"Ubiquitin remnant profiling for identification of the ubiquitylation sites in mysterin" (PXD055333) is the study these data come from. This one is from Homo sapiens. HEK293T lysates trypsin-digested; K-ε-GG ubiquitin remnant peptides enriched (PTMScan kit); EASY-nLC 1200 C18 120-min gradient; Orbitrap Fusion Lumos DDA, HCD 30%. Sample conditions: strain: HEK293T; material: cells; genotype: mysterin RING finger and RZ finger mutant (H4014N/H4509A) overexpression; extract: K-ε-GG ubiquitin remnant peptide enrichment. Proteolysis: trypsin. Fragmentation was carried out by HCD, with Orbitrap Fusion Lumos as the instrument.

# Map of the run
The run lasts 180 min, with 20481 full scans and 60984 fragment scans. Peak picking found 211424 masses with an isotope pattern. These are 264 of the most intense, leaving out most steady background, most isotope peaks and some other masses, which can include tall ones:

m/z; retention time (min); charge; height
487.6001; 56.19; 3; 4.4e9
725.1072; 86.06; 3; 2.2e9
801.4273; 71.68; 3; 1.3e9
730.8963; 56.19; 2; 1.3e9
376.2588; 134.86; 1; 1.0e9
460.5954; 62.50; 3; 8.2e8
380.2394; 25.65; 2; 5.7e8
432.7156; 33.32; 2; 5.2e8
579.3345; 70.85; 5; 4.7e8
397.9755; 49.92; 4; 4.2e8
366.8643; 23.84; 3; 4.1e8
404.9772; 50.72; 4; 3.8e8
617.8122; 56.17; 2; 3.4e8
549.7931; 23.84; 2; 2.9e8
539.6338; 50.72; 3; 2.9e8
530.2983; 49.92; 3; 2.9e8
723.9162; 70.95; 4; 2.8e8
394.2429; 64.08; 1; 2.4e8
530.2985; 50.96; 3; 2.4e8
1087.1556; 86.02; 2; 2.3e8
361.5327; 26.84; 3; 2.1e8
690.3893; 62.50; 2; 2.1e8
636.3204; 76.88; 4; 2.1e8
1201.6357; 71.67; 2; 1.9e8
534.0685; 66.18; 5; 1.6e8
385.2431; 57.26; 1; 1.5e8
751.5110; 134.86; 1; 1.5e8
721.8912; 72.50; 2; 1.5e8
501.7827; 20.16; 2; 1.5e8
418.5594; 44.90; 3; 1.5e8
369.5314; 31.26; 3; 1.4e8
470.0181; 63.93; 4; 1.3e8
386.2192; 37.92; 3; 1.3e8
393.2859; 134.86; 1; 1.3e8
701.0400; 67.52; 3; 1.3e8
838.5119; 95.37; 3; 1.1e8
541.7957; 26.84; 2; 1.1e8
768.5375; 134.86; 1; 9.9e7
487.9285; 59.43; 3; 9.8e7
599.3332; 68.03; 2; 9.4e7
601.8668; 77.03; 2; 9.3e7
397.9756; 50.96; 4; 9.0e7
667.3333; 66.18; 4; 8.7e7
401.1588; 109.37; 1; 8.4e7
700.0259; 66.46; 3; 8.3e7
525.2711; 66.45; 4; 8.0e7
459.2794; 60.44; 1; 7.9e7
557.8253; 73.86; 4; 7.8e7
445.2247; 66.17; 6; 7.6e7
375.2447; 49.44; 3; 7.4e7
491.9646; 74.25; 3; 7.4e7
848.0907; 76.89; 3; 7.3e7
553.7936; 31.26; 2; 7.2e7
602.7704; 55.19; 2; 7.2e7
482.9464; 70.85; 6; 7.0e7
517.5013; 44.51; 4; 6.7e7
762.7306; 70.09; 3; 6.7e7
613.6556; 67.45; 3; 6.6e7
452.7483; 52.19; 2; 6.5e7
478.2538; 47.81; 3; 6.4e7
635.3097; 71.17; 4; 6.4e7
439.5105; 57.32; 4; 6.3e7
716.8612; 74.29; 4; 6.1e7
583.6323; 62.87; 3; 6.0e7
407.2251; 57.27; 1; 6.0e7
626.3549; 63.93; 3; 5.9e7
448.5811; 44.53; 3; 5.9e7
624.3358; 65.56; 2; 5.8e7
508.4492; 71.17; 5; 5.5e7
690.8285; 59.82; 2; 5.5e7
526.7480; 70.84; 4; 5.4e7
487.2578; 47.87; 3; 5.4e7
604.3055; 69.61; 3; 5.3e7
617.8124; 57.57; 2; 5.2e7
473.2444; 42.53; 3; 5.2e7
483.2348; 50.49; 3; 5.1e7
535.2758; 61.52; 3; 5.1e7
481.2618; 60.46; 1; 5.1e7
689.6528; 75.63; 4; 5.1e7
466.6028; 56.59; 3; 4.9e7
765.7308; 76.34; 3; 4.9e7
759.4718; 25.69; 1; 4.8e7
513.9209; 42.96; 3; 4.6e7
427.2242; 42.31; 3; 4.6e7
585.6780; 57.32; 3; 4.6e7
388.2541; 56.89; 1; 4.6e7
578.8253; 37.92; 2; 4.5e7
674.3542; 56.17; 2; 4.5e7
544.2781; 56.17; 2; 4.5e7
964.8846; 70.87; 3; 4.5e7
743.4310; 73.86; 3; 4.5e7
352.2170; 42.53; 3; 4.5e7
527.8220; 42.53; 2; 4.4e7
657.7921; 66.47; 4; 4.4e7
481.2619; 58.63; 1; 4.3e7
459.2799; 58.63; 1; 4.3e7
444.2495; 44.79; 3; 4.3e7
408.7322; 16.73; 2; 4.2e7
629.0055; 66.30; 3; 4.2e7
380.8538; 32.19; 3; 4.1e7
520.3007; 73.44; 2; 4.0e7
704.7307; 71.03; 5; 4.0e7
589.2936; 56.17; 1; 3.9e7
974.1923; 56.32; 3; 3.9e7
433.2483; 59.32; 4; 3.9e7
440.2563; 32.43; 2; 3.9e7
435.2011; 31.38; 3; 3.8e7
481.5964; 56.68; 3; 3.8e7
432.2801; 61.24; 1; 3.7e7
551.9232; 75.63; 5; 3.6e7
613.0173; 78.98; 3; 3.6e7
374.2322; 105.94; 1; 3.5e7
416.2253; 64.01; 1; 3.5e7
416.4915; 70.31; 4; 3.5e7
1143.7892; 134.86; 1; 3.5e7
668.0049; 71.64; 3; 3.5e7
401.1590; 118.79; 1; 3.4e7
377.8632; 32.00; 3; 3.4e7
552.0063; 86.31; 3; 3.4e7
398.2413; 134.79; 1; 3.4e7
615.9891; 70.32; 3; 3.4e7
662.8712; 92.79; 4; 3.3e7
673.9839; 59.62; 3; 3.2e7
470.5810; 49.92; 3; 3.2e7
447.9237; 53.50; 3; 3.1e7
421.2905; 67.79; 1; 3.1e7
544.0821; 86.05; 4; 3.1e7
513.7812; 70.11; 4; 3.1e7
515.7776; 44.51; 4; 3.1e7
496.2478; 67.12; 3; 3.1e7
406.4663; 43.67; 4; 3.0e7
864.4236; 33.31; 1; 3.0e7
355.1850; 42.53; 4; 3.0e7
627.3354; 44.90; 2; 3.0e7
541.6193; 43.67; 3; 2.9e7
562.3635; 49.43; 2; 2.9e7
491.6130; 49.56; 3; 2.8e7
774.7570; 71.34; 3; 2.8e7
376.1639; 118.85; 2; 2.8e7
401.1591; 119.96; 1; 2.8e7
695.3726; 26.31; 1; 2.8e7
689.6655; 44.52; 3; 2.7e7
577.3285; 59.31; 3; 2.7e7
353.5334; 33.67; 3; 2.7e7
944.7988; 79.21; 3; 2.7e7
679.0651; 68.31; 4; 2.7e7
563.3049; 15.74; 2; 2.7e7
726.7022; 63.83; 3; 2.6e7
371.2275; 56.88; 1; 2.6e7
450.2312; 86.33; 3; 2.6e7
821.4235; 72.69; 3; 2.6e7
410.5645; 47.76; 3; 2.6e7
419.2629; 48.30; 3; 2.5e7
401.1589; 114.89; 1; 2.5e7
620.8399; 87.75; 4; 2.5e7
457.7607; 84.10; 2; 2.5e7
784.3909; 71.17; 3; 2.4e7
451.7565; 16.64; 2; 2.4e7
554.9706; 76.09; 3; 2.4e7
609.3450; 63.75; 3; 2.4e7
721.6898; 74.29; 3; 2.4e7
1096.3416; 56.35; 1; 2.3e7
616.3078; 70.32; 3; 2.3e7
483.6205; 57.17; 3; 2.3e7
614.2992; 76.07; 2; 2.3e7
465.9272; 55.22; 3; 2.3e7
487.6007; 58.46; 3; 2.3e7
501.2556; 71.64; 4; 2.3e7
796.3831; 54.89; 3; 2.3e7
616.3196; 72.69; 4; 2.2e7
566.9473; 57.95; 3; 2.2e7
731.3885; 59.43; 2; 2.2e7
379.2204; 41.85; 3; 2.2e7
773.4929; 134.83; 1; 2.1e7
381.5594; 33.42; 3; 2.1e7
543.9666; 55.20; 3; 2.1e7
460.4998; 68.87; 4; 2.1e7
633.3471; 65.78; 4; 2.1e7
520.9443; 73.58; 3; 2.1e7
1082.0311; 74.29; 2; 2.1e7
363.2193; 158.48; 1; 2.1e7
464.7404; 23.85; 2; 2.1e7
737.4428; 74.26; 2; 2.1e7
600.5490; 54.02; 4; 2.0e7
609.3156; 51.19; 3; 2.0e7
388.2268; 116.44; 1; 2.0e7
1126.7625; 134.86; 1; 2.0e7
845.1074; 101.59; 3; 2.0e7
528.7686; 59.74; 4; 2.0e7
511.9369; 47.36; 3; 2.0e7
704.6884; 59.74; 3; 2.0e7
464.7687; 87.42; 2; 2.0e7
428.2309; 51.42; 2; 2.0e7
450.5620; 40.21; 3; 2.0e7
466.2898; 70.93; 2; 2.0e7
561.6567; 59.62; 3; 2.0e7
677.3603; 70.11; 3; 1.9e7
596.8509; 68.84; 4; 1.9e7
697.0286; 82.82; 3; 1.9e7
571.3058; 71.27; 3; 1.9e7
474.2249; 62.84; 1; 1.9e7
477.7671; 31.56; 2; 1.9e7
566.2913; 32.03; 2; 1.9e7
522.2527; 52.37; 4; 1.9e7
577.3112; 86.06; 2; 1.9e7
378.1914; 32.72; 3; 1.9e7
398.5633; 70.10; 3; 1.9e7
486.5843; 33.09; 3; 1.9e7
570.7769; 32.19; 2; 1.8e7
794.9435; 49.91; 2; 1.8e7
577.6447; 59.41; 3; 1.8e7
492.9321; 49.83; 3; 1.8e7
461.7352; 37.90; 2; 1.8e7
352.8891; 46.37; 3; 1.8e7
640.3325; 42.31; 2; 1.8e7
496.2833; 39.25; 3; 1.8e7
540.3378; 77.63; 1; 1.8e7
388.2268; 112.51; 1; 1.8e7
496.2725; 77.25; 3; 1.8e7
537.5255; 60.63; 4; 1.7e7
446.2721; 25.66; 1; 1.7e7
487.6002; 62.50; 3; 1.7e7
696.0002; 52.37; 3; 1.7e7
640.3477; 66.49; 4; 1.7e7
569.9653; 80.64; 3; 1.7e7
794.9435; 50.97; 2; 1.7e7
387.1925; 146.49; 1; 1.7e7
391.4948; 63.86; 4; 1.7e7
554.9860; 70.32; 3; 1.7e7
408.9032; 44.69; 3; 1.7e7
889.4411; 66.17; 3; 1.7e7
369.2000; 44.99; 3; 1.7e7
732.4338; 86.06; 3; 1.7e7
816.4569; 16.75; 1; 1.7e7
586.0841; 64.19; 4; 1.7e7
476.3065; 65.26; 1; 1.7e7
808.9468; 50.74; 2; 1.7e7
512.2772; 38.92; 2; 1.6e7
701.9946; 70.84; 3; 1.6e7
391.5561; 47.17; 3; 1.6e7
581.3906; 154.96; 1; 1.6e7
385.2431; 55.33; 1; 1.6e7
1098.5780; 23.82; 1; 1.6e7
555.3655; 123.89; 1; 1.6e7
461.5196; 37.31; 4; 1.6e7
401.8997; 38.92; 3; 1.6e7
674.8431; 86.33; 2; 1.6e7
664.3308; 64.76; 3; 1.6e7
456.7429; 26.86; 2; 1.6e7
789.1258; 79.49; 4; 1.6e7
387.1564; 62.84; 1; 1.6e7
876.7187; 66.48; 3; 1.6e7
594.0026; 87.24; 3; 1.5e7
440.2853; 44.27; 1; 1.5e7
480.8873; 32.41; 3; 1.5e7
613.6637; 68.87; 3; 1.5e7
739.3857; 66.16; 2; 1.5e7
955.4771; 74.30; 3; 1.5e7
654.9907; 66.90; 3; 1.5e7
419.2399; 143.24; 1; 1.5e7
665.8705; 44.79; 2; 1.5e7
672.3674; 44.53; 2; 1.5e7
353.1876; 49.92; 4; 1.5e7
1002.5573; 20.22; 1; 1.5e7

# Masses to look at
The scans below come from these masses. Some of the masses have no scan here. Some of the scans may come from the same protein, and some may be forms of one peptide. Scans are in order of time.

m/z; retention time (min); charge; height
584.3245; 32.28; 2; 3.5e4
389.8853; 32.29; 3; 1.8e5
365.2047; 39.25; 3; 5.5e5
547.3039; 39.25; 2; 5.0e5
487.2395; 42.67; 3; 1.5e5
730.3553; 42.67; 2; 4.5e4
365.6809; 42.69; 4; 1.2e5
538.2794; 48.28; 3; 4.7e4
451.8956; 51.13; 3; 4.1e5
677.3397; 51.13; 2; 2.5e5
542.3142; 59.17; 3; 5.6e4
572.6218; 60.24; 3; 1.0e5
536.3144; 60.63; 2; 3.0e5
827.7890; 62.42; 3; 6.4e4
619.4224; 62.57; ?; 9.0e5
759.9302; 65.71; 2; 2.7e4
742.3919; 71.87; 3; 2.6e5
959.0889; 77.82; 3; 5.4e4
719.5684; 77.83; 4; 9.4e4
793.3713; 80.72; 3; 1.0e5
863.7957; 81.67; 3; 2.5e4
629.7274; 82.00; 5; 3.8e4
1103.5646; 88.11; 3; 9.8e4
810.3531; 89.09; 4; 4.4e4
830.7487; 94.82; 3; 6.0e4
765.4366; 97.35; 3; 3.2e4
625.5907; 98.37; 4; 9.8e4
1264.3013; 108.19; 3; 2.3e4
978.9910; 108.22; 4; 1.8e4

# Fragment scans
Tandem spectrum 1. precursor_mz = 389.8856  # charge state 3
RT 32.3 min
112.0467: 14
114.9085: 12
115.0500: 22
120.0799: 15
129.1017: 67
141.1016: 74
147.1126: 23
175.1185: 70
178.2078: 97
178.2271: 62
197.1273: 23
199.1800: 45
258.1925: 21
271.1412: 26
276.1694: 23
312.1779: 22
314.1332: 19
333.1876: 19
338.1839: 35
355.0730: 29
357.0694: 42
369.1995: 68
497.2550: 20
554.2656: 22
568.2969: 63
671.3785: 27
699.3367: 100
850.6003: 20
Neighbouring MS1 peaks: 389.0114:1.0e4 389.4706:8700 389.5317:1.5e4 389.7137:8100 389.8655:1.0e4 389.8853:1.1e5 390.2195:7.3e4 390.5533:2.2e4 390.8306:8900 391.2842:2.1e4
Assigned peaks:
175.1185: y1+ +R
312.1779: y2+ +H
369.1995: y3+ +G
497.2550: y4+ +Q
568.2969: y5+ +A
699.3367: y6+ +M
671.3785: b5+
199.1800: a2+
First choice: LLK[GG]MAQGHR
Estimated confidence: 99%
From: Condensin complex subunit 2 (NCAPH, Q15003)

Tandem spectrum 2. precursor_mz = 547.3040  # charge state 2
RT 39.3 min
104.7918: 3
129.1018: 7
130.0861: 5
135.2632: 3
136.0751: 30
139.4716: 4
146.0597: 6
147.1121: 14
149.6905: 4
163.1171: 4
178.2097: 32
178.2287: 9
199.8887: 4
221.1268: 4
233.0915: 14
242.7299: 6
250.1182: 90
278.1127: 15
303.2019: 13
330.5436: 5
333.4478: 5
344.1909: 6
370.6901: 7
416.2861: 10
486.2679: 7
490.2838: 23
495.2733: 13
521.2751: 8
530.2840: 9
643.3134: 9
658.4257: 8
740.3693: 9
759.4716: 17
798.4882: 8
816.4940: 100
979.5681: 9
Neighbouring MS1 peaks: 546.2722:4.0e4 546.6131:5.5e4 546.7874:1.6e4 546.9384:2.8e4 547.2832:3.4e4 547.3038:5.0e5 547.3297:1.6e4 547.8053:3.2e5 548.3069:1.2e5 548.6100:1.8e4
Assigned peaks:
147.1121: y1+ +K
303.2019: y3+ +GV
416.2861: y4+ +L
658.4257: y5+ +K[GG]
759.4716: y6+ +T
816.4940: y7+ +G
979.5681: y8+ +Y
490.2838: y8++
278.1127: b2+ +NY
129.1018: y1-H2O+
130.0861: y1-NH3+
798.4882: y7-H2O+
250.1182: a2+
344.1909: TK[GG] internal
136.0751: imm. Y
First choice: NYGTK[GG]LGVK
Estimated confidence: 99%
From: ATP-dependent 6-phosphofructokinase, liver type (PFKL, P17858)

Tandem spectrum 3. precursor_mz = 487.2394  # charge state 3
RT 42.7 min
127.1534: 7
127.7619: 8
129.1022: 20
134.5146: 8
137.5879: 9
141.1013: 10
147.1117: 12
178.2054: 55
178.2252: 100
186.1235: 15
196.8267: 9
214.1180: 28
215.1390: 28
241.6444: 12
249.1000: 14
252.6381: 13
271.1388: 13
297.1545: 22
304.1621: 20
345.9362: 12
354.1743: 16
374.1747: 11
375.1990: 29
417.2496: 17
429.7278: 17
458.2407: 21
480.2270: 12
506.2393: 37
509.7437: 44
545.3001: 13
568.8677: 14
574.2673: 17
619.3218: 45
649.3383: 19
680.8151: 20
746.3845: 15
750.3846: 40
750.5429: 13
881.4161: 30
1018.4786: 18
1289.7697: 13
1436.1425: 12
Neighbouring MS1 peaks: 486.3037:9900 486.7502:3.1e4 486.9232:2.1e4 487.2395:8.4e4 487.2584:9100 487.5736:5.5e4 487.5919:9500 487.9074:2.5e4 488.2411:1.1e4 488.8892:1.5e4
Assigned peaks:
147.1117: y1+ +K
649.3383: y4+ +EK[GG]M
750.3846: y5+ +T
881.4161: y6+ +M
1018.4786: y7+ +H
509.7437: y7++
574.2673: y8++ +E
680.8151: y10++ +NV
214.1180: b2+ +VN
129.1022: y1-H2O+
186.1235: a2+
First choice: VNVEHMTEK[GG]MK
Estimated confidence: 95%
From: ATP-dependent 6-phosphofructokinase, liver type (PFKL, P17858)

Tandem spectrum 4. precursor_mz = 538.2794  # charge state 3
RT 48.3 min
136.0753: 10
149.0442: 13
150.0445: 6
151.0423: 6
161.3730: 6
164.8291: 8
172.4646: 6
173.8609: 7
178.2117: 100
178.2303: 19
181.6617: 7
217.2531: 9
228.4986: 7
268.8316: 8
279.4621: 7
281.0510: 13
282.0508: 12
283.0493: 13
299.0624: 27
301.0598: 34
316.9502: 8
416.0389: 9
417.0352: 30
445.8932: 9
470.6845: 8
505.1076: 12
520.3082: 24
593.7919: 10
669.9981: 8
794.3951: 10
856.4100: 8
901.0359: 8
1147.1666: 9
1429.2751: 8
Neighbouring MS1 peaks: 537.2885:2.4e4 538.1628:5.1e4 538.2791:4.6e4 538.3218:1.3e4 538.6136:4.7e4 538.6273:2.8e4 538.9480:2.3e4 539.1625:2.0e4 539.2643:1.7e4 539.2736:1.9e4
Assigned peaks:
794.3951: y6+
593.7919: y10++
136.0753: imm. Y
First choice: K[GG]AITAGYFYHTAR
Estimated confidence: 60%
Other possibilities: none of these (40%)
From: Pre-mRNA-splicing factor ATP-dependent RNA helicase DHX16 (DHX16, O60231), if the peptide is right

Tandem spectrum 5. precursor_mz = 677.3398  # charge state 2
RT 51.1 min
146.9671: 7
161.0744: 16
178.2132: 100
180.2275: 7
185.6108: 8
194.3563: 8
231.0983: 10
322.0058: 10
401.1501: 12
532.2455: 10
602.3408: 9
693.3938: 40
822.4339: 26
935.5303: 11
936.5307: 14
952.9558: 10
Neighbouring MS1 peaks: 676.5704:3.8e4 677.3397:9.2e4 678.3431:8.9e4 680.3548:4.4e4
Assigned peaks:
693.3938: y6+
822.4339: y7+ +E
935.5303: y8+ +L
532.2455: b5+
401.1501: b4-H2O+
161.0744: a2+
First choice: GMTELEPSKFSK
Estimated confidence: 90%
From: Zinc transporter ZIP10 (SLC39A10, Q9ULF5)

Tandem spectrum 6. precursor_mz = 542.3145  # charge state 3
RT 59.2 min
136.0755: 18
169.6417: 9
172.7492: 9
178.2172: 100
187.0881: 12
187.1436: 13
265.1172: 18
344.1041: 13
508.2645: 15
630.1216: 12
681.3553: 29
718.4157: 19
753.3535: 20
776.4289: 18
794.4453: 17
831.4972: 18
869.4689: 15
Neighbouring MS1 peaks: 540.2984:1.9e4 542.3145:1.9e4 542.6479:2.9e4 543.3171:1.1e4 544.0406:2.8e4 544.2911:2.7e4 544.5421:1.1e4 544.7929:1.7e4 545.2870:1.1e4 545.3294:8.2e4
Assigned peaks:
718.4157: y5+
831.4972: y6+ +L
681.3553: b6+
794.4453: b7+ +L
776.4289: b7-H2O+
First choice: LLHTDTLLK[GG]IESK
Estimated confidence: 80%
Other possibilities: LLHTDTLLKIESK[GG] (5%)
Too few site-determining ions to place the modification firmly.
From: E3 ISG15--protein ligase HERC5 (HERC5, Q9UII4)

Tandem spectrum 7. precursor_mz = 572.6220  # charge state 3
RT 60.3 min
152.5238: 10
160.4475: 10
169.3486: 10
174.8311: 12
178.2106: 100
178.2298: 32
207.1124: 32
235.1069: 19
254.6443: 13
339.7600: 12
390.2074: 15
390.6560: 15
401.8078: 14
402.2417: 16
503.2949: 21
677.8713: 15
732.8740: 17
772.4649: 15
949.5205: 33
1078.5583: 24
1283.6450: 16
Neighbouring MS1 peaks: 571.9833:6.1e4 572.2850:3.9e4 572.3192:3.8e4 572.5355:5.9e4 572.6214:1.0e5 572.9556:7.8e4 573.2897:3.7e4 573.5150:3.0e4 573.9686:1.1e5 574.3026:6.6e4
Assigned peaks:
402.2417: y3+ +LNR
503.2949: y4+ +T
949.5205: y7+ +GFK[GG]
1078.5583: y8+ +E
235.1069: b2+ +YA
732.8740: y12-NH3++
207.1124: a2+
First choice: YAQAGFEGFK[GG]TLNR
Estimated confidence: 90%
From: U5 small nuclear ribonucleoprotein 200 kDa helicase (SNRNP200, O75643)

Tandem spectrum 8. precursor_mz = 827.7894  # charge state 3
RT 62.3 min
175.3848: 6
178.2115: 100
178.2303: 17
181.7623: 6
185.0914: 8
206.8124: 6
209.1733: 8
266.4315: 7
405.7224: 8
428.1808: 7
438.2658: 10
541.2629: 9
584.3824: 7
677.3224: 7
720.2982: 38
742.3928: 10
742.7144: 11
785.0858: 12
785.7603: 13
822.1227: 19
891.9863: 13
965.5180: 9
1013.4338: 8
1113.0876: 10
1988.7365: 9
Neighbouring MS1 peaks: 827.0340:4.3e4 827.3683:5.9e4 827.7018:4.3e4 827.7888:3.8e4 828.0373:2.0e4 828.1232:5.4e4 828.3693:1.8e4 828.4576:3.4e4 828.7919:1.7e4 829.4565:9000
Assigned peaks:
438.2658: y7++
891.9863: y15++
965.5180: y16++ +F
1113.0876: y19++ +GTH
742.3928: y19+++
785.0858: y20+++ +K
822.1227: p-NH3+++
First choice: KKGTHFNFAIVFTDVKRPGYR
Estimated confidence: 60%
Other possibilities: none of these (40%)
From: Histone deacetylase complex subunit SAP18 (SAP18, O00422), if the peptide is right

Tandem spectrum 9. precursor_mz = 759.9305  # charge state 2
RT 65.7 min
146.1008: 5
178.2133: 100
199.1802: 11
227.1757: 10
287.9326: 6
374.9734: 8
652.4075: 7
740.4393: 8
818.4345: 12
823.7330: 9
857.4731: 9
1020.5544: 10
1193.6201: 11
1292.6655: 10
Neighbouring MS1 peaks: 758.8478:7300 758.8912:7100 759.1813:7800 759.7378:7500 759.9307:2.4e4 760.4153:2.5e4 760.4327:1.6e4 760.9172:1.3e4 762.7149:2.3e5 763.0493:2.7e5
Assigned peaks:
818.4345: y6+
1193.6201: y9+ +EFV
1292.6655: y10+ +V
227.1757: b2+ +IL
199.1802: a2+
First choice: ILVEFVVDSQK[GG]K
Estimated confidence: 85%
Other possibilities: none of these (15%)
From: Outer kinetochore KNL1 complex subunit ZWINT (ZWINT, O95229)

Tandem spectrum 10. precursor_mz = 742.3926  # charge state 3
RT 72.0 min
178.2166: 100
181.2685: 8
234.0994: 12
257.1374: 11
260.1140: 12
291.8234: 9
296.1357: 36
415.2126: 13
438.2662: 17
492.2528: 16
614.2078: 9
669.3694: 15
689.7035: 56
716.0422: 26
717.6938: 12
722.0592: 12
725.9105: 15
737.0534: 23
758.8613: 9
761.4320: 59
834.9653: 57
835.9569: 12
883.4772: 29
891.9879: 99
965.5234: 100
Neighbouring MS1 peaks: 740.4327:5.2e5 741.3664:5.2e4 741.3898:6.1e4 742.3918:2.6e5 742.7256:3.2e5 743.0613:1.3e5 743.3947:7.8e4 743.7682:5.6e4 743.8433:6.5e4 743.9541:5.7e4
Assigned peaks:
492.2528: y4+
438.2662: y7++ +VKR
669.3694: y11++
725.9105: y12++ +I
761.4320: y13++ +A
834.9653: y14++ +F
891.9879: y15++ +N
965.5234: y16++ +F
689.7035: y17+++ +H
296.1357: b3+ +GTH
883.4772: y15-NH3++
First choice: GTHFNFAIVFTDVKRPGYR
Estimated confidence: 90%
From: Histone deacetylase complex subunit SAP18 (SAP18, O00422)

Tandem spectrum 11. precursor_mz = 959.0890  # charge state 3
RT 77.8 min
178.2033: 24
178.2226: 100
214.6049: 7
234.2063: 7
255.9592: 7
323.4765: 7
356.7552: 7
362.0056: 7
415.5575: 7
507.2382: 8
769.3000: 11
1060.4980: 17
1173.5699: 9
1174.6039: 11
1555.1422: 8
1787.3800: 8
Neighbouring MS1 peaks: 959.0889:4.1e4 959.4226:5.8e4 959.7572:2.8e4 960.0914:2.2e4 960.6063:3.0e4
Assigned peaks:
507.2382: y5+
1060.4980: y9+
1173.5699: y10+ +L
769.3000: b11-H2O++
First choice: NEK[GG]C[Carbamidomethyl]HDYYTTEFLYNLYSSEGK
Estimated confidence: 60%
Other possibilities: none of these (40%)
From: ATP-dependent 6-phosphofructokinase, liver type (PFKL, P17858), if the peptide is right

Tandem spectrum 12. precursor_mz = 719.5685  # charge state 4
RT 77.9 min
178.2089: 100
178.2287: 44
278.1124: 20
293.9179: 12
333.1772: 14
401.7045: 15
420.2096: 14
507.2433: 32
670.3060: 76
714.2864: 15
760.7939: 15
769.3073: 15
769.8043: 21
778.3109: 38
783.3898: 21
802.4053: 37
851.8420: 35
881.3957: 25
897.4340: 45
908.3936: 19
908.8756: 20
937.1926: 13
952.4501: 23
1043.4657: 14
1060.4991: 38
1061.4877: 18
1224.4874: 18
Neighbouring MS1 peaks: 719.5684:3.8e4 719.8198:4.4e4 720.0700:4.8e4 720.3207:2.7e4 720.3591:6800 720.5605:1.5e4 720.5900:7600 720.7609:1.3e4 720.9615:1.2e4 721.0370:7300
Assigned peaks:
333.1772: y3+ +EGK
420.2096: y4+ +S
507.2433: y5+ +S
670.3060: y6+ +Y
783.3898: y7+ +L
897.4340: y8+ +N
1060.4991: y9+ +Y
1224.4874: b8+
778.3109: b11++ +TTE
851.8420: b12++ +F
908.3936: b13++ +L
1043.4657: y9-NH3+
769.3073: b11-H2O++
769.8043: b11-NH3++
278.1124: YN internal
First choice: NEK[GG]C[Carbamidomethyl]HDYYTTEFLYNLYSSEGK
Estimated confidence: 90%
From: ATP-dependent 6-phosphofructokinase, liver type (PFKL, P17858)

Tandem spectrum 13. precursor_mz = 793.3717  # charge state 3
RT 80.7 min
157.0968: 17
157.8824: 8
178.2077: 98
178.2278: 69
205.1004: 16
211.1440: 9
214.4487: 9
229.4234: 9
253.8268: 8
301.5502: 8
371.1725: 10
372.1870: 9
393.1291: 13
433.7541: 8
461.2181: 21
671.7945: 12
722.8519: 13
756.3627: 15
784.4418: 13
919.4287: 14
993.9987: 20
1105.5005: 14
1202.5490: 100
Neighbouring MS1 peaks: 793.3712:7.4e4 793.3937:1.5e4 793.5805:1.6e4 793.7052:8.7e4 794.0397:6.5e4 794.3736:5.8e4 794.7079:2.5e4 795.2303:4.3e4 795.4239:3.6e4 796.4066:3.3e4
Assigned peaks:
756.3627: y6+
919.4287: y7+ +Y
1105.5005: y9+ +GE
1202.5490: y10+ +P
722.8519: y11++ +K[GG]
393.1291: b3+ +TMC[Carbamidomethyl]
205.1004: a2+
461.2181: SMK[GG] internal
784.4418: PLLSMK[GG] internal
First choice: TMC[Carbamidomethyl]PLLSMK[GG]PGEYSYFSPR
Estimated confidence: 90%
From: Condensin complex subunit 2 (NCAPH, Q15003)

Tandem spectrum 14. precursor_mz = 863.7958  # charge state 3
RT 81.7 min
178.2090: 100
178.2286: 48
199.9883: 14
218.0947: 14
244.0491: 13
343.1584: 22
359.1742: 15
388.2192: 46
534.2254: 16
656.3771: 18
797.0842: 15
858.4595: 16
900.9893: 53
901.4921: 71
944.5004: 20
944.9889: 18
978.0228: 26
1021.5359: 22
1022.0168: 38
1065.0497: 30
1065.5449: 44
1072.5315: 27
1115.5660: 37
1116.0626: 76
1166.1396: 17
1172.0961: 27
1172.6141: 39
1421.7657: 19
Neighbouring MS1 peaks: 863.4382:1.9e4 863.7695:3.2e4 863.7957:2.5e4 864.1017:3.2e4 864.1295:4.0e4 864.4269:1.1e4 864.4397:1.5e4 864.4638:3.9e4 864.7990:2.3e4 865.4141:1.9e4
Assigned peaks:
1421.7657: y12+
900.9893: y16++
944.5004: y17++ +S
343.1584: b3+ +IND
1172.6141: y21-H2O++
901.4921: y16++ isotope
First choice: INDFVLSPGPQPYKVAVYVPGSK[GG]
Estimated confidence: 35%
Other possibilities: INDFVLSPGPQPYK[GG]VAVYVPGSK (25%); none of these (40%)
Too few site-determining ions to place the modification firmly.
From: Eukaryotic translation initiation factor 2A (EIF2A, Q9BY44), if the peptide is right

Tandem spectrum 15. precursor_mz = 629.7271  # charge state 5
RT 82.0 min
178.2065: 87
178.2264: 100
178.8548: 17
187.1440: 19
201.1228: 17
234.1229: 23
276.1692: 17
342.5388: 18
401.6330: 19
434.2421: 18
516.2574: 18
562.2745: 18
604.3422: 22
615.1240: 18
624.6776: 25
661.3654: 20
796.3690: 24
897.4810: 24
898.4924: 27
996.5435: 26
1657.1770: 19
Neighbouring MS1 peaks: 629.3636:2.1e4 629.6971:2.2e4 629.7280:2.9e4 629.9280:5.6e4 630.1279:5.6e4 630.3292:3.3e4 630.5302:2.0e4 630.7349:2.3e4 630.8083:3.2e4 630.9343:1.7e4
Assigned peaks: nothing assigned
First choice: unidentified

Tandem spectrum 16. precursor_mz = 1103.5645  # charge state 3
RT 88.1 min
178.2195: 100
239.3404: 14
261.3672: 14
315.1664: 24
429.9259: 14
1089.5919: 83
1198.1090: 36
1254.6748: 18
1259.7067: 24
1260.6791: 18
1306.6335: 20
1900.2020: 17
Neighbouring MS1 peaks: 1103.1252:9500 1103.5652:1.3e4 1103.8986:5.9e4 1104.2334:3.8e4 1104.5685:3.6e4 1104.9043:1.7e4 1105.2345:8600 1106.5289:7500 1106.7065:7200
Assigned peaks:
1089.5919: y9+
1259.7067: y11+ +GI
1198.1090: y21++
315.1664: b3+ +NTV
First choice: NTVLATWQPYTTSK[GG]DGTAGIPNLQLYDVK
Estimated confidence: 60%
Other possibilities: none of these (40%)
From: Eukaryotic translation initiation factor 2A (EIF2A, Q9BY44), if the peptide is right

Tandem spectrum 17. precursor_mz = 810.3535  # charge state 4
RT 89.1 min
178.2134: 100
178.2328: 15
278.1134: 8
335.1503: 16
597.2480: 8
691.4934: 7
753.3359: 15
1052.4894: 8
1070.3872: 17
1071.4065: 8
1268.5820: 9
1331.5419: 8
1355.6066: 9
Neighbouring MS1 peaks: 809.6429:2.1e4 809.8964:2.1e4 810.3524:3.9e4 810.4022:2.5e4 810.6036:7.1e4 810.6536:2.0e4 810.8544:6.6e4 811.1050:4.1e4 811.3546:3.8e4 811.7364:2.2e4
Assigned peaks:
335.1503: y2+ +C[Carbamidomethyl]R
597.2480: y4+ +FD
753.3359: y6+ +GV
1052.4894: y8+ +GK[GG]
1268.5820: y10+ +SE
1355.6066: y11+ +S
1070.3872: b8+
First choice: C[Carbamidomethyl]HDYYTTEFLYNLYSSEGK[GG]GVFDC[Carbamidomethyl]R
Estimated confidence: 90%
From: ATP-dependent 6-phosphofructokinase, liver type (PFKL, P17858)

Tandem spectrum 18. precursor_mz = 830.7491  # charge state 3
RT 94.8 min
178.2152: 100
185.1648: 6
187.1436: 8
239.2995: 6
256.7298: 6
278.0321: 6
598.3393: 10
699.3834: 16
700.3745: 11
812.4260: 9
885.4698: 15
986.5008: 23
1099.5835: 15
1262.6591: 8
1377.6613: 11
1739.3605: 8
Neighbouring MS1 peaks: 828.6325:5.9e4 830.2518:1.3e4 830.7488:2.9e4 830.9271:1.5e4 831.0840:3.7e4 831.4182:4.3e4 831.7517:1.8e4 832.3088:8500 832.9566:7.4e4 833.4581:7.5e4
Assigned peaks:
598.3393: y4+
699.3834: y5+ +T
885.4698: y6+ +W
986.5008: y7+ +T
1099.5835: y8+ +L
1262.6591: y9+ +Y
1377.6613: y10+ +D
700.3745: b5+
187.1436: a2+
First choice: TIENK[GG]QDAVDYLTWTFLYR
Estimated confidence: 90%
From: U5 small nuclear ribonucleoprotein 200 kDa helicase (SNRNP200, O75643)

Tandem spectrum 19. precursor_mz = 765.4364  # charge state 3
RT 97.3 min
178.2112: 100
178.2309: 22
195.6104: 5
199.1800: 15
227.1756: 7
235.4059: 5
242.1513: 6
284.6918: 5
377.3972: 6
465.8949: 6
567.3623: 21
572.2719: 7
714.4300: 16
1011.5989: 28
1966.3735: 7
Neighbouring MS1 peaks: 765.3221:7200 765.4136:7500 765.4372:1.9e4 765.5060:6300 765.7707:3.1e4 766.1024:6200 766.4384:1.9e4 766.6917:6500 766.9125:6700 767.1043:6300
Assigned peaks:
567.3623: y5+
714.4300: y6+ +F
1011.5989: y9+ +PTV
227.1756: b2+ +LL
199.1800: a2+
First choice: LLMDDLK[GG]VLQPTVFPVVPR
Estimated confidence: 60%
Other possibilities: none of these (40%)
From: Long-chain-fatty-acid--CoA ligase 1 (ACSL1, P33121), if the peptide is right

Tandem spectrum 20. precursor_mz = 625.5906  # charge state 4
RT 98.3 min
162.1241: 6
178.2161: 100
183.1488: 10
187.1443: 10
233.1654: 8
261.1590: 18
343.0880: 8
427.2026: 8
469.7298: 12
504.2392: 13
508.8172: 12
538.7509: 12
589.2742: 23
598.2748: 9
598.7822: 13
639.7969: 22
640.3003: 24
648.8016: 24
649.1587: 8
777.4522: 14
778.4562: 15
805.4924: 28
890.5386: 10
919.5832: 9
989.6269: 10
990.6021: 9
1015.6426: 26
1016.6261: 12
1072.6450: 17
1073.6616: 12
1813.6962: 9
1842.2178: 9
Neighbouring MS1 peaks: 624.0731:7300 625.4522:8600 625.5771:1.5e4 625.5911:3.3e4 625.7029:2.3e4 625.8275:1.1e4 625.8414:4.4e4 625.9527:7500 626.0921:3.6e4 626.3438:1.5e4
Assigned peaks:
805.4924: y6+
1015.6426: y8+ +PI
1072.6450: y9+ +G
469.7298: b9++
504.2392: b10-H2O++
598.2748: b12-H2O++
648.8016: b13-H2O++
598.7822: b12-H2O++ isotope
First choice: HTGIHGSTFSSTTLGPIFWLLVK
Estimated confidence: 60%
Other possibilities: none of these (40%)
From: Retinol dehydrogenase 13 (RDH13, Q8NBN7), if the peptide is right

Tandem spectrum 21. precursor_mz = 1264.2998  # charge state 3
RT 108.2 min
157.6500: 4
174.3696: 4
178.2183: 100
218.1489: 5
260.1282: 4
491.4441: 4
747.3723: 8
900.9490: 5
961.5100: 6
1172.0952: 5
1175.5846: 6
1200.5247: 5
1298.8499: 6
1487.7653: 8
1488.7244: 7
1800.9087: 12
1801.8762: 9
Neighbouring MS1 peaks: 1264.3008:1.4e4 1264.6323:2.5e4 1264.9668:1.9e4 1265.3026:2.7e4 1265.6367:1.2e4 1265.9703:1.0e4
Assigned peaks:
747.3723: y7+
961.5100: y9+ +TL
1487.7653: y14+
1800.9087: y17+ +PDT
900.9490: y17++
1801.8762: b16-NH3+
First choice: ILSSK[GG]MGMEAVMALLEATPDTPAC[Carbamidomethyl]VVTLSGNQSVR
Estimated confidence: 60%
Other possibilities: none of these (40%)
From: ATP-dependent 6-phosphofructokinase, liver type (PFKL, P17858), if the peptide is right

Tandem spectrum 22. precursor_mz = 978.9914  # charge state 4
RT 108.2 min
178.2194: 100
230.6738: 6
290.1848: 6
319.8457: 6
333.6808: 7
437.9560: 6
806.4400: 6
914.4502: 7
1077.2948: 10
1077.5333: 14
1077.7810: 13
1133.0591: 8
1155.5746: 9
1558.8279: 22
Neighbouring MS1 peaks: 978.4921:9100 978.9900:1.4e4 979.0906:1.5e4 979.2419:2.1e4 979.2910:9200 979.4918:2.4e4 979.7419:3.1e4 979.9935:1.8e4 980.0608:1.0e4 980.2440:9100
Assigned peaks:
1558.8279: y13+
914.4502: b7+
1077.5333: b8+ +Y
First choice: ENLSK[GG]DLYLISQMDSDQFIPIWTVANMEEIKK
Estimated confidence: 60%
Other possibilities: none of these (40%)
From: La-related protein 4 (LARP4, Q71RC2), if the peptide is right

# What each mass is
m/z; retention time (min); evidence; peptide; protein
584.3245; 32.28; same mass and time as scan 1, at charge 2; LLK[GG]MAQGHR; NCAPH
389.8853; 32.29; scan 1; LLK[GG]MAQGHR; NCAPH
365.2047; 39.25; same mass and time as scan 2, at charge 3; NYGTK[GG]LGVK; PFKL
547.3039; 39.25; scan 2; NYGTK[GG]LGVK; PFKL
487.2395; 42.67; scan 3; VNVEHMTEK[GG]MK; PFKL
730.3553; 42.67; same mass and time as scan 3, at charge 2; VNVEHMTEK[GG]MK; PFKL
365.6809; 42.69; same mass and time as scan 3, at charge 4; VNVEHMTEK[GG]MK; PFKL
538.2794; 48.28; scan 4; K[GG]AITAGYFYHTAR (uncertain); DHX16, if the peptide is right
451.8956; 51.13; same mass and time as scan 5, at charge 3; GMTELEPSKFSK; SLC39A10
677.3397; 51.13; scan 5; GMTELEPSKFSK; SLC39A10
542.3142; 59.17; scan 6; LLHTDTLLK[GG]IESK (site uncertain); HERC5
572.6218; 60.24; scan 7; YAQAGFEGFK[GG]TLNR; SNRNP200
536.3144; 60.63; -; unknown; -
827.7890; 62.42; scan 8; KKGTHFNFAIVFTDVKRPGYR (uncertain); SAP18, if the peptide is right
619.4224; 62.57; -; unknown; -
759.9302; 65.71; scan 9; ILVEFVVDSQK[GG]K; ZWINT
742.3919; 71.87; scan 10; GTHFNFAIVFTDVKRPGYR; SAP18
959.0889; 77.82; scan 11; NEK[GG]C[Carbamidomethyl]HDYYTTEFLYNLYSSEGK (uncertain); PFKL, if the peptide is right
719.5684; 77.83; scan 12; NEK[GG]C[Carbamidomethyl]HDYYTTEFLYNLYSSEGK; PFKL
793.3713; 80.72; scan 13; TMC[Carbamidomethyl]PLLSMK[GG]PGEYSYFSPR; NCAPH
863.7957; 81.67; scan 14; INDFVLSPGPQPYKVAVYVPGSK[GG] (only a guess); EIF2A, if the peptide is right
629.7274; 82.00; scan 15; unknown; -
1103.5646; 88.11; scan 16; NTVLATWQPYTTSK[GG]DGTAGIPNLQLYDVK (uncertain); EIF2A, if the peptide is right
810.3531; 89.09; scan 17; C[Carbamidomethyl]HDYYTTEFLYNLYSSEGK[GG]GVFDC[Carbamidomethyl]R; PFKL
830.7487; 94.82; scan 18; TIENK[GG]QDAVDYLTWTFLYR; SNRNP200
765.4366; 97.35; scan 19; LLMDDLK[GG]VLQPTVFPVVPR (uncertain); ACSL1, if the peptide is right
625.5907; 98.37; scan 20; HTGIHGSTFSSTTLGPIFWLLVK (uncertain); RDH13, if the peptide is right
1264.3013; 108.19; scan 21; ILSSK[GG]MGMEAVMALLEATPDTPAC[Carbamidomethyl]VVTLSGNQSVR (uncertain); PFKL, if the peptide is right
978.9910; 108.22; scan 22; ENLSK[GG]DLYLISQMDSDQFIPIWTVANMEEIKK (uncertain); LARP4, if the peptide is right

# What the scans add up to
- Scans 1 and 13: 2 peptides of Condensin complex subunit 2 (NCAPH, Q15003). These scans cover residues 416-434 and 530-538 of its 741 residues.
- Scans 2, 3, 12 and 17: 4 peptides of ATP-dependent 6-phosphofructokinase, liver type (PFKL, P17858). These scans cover residues 606-616, 627-654 and 673-681 of its 780 residues. Scans 11 and 21 may belong here too.
- Scans 7 and 18: 2 peptides of U5 small nuclear ribonucleoprotein 200 kDa helicase (SNRNP200, O75643). These scans cover residues 470-483 and 1744-1762 of its 2136 residues.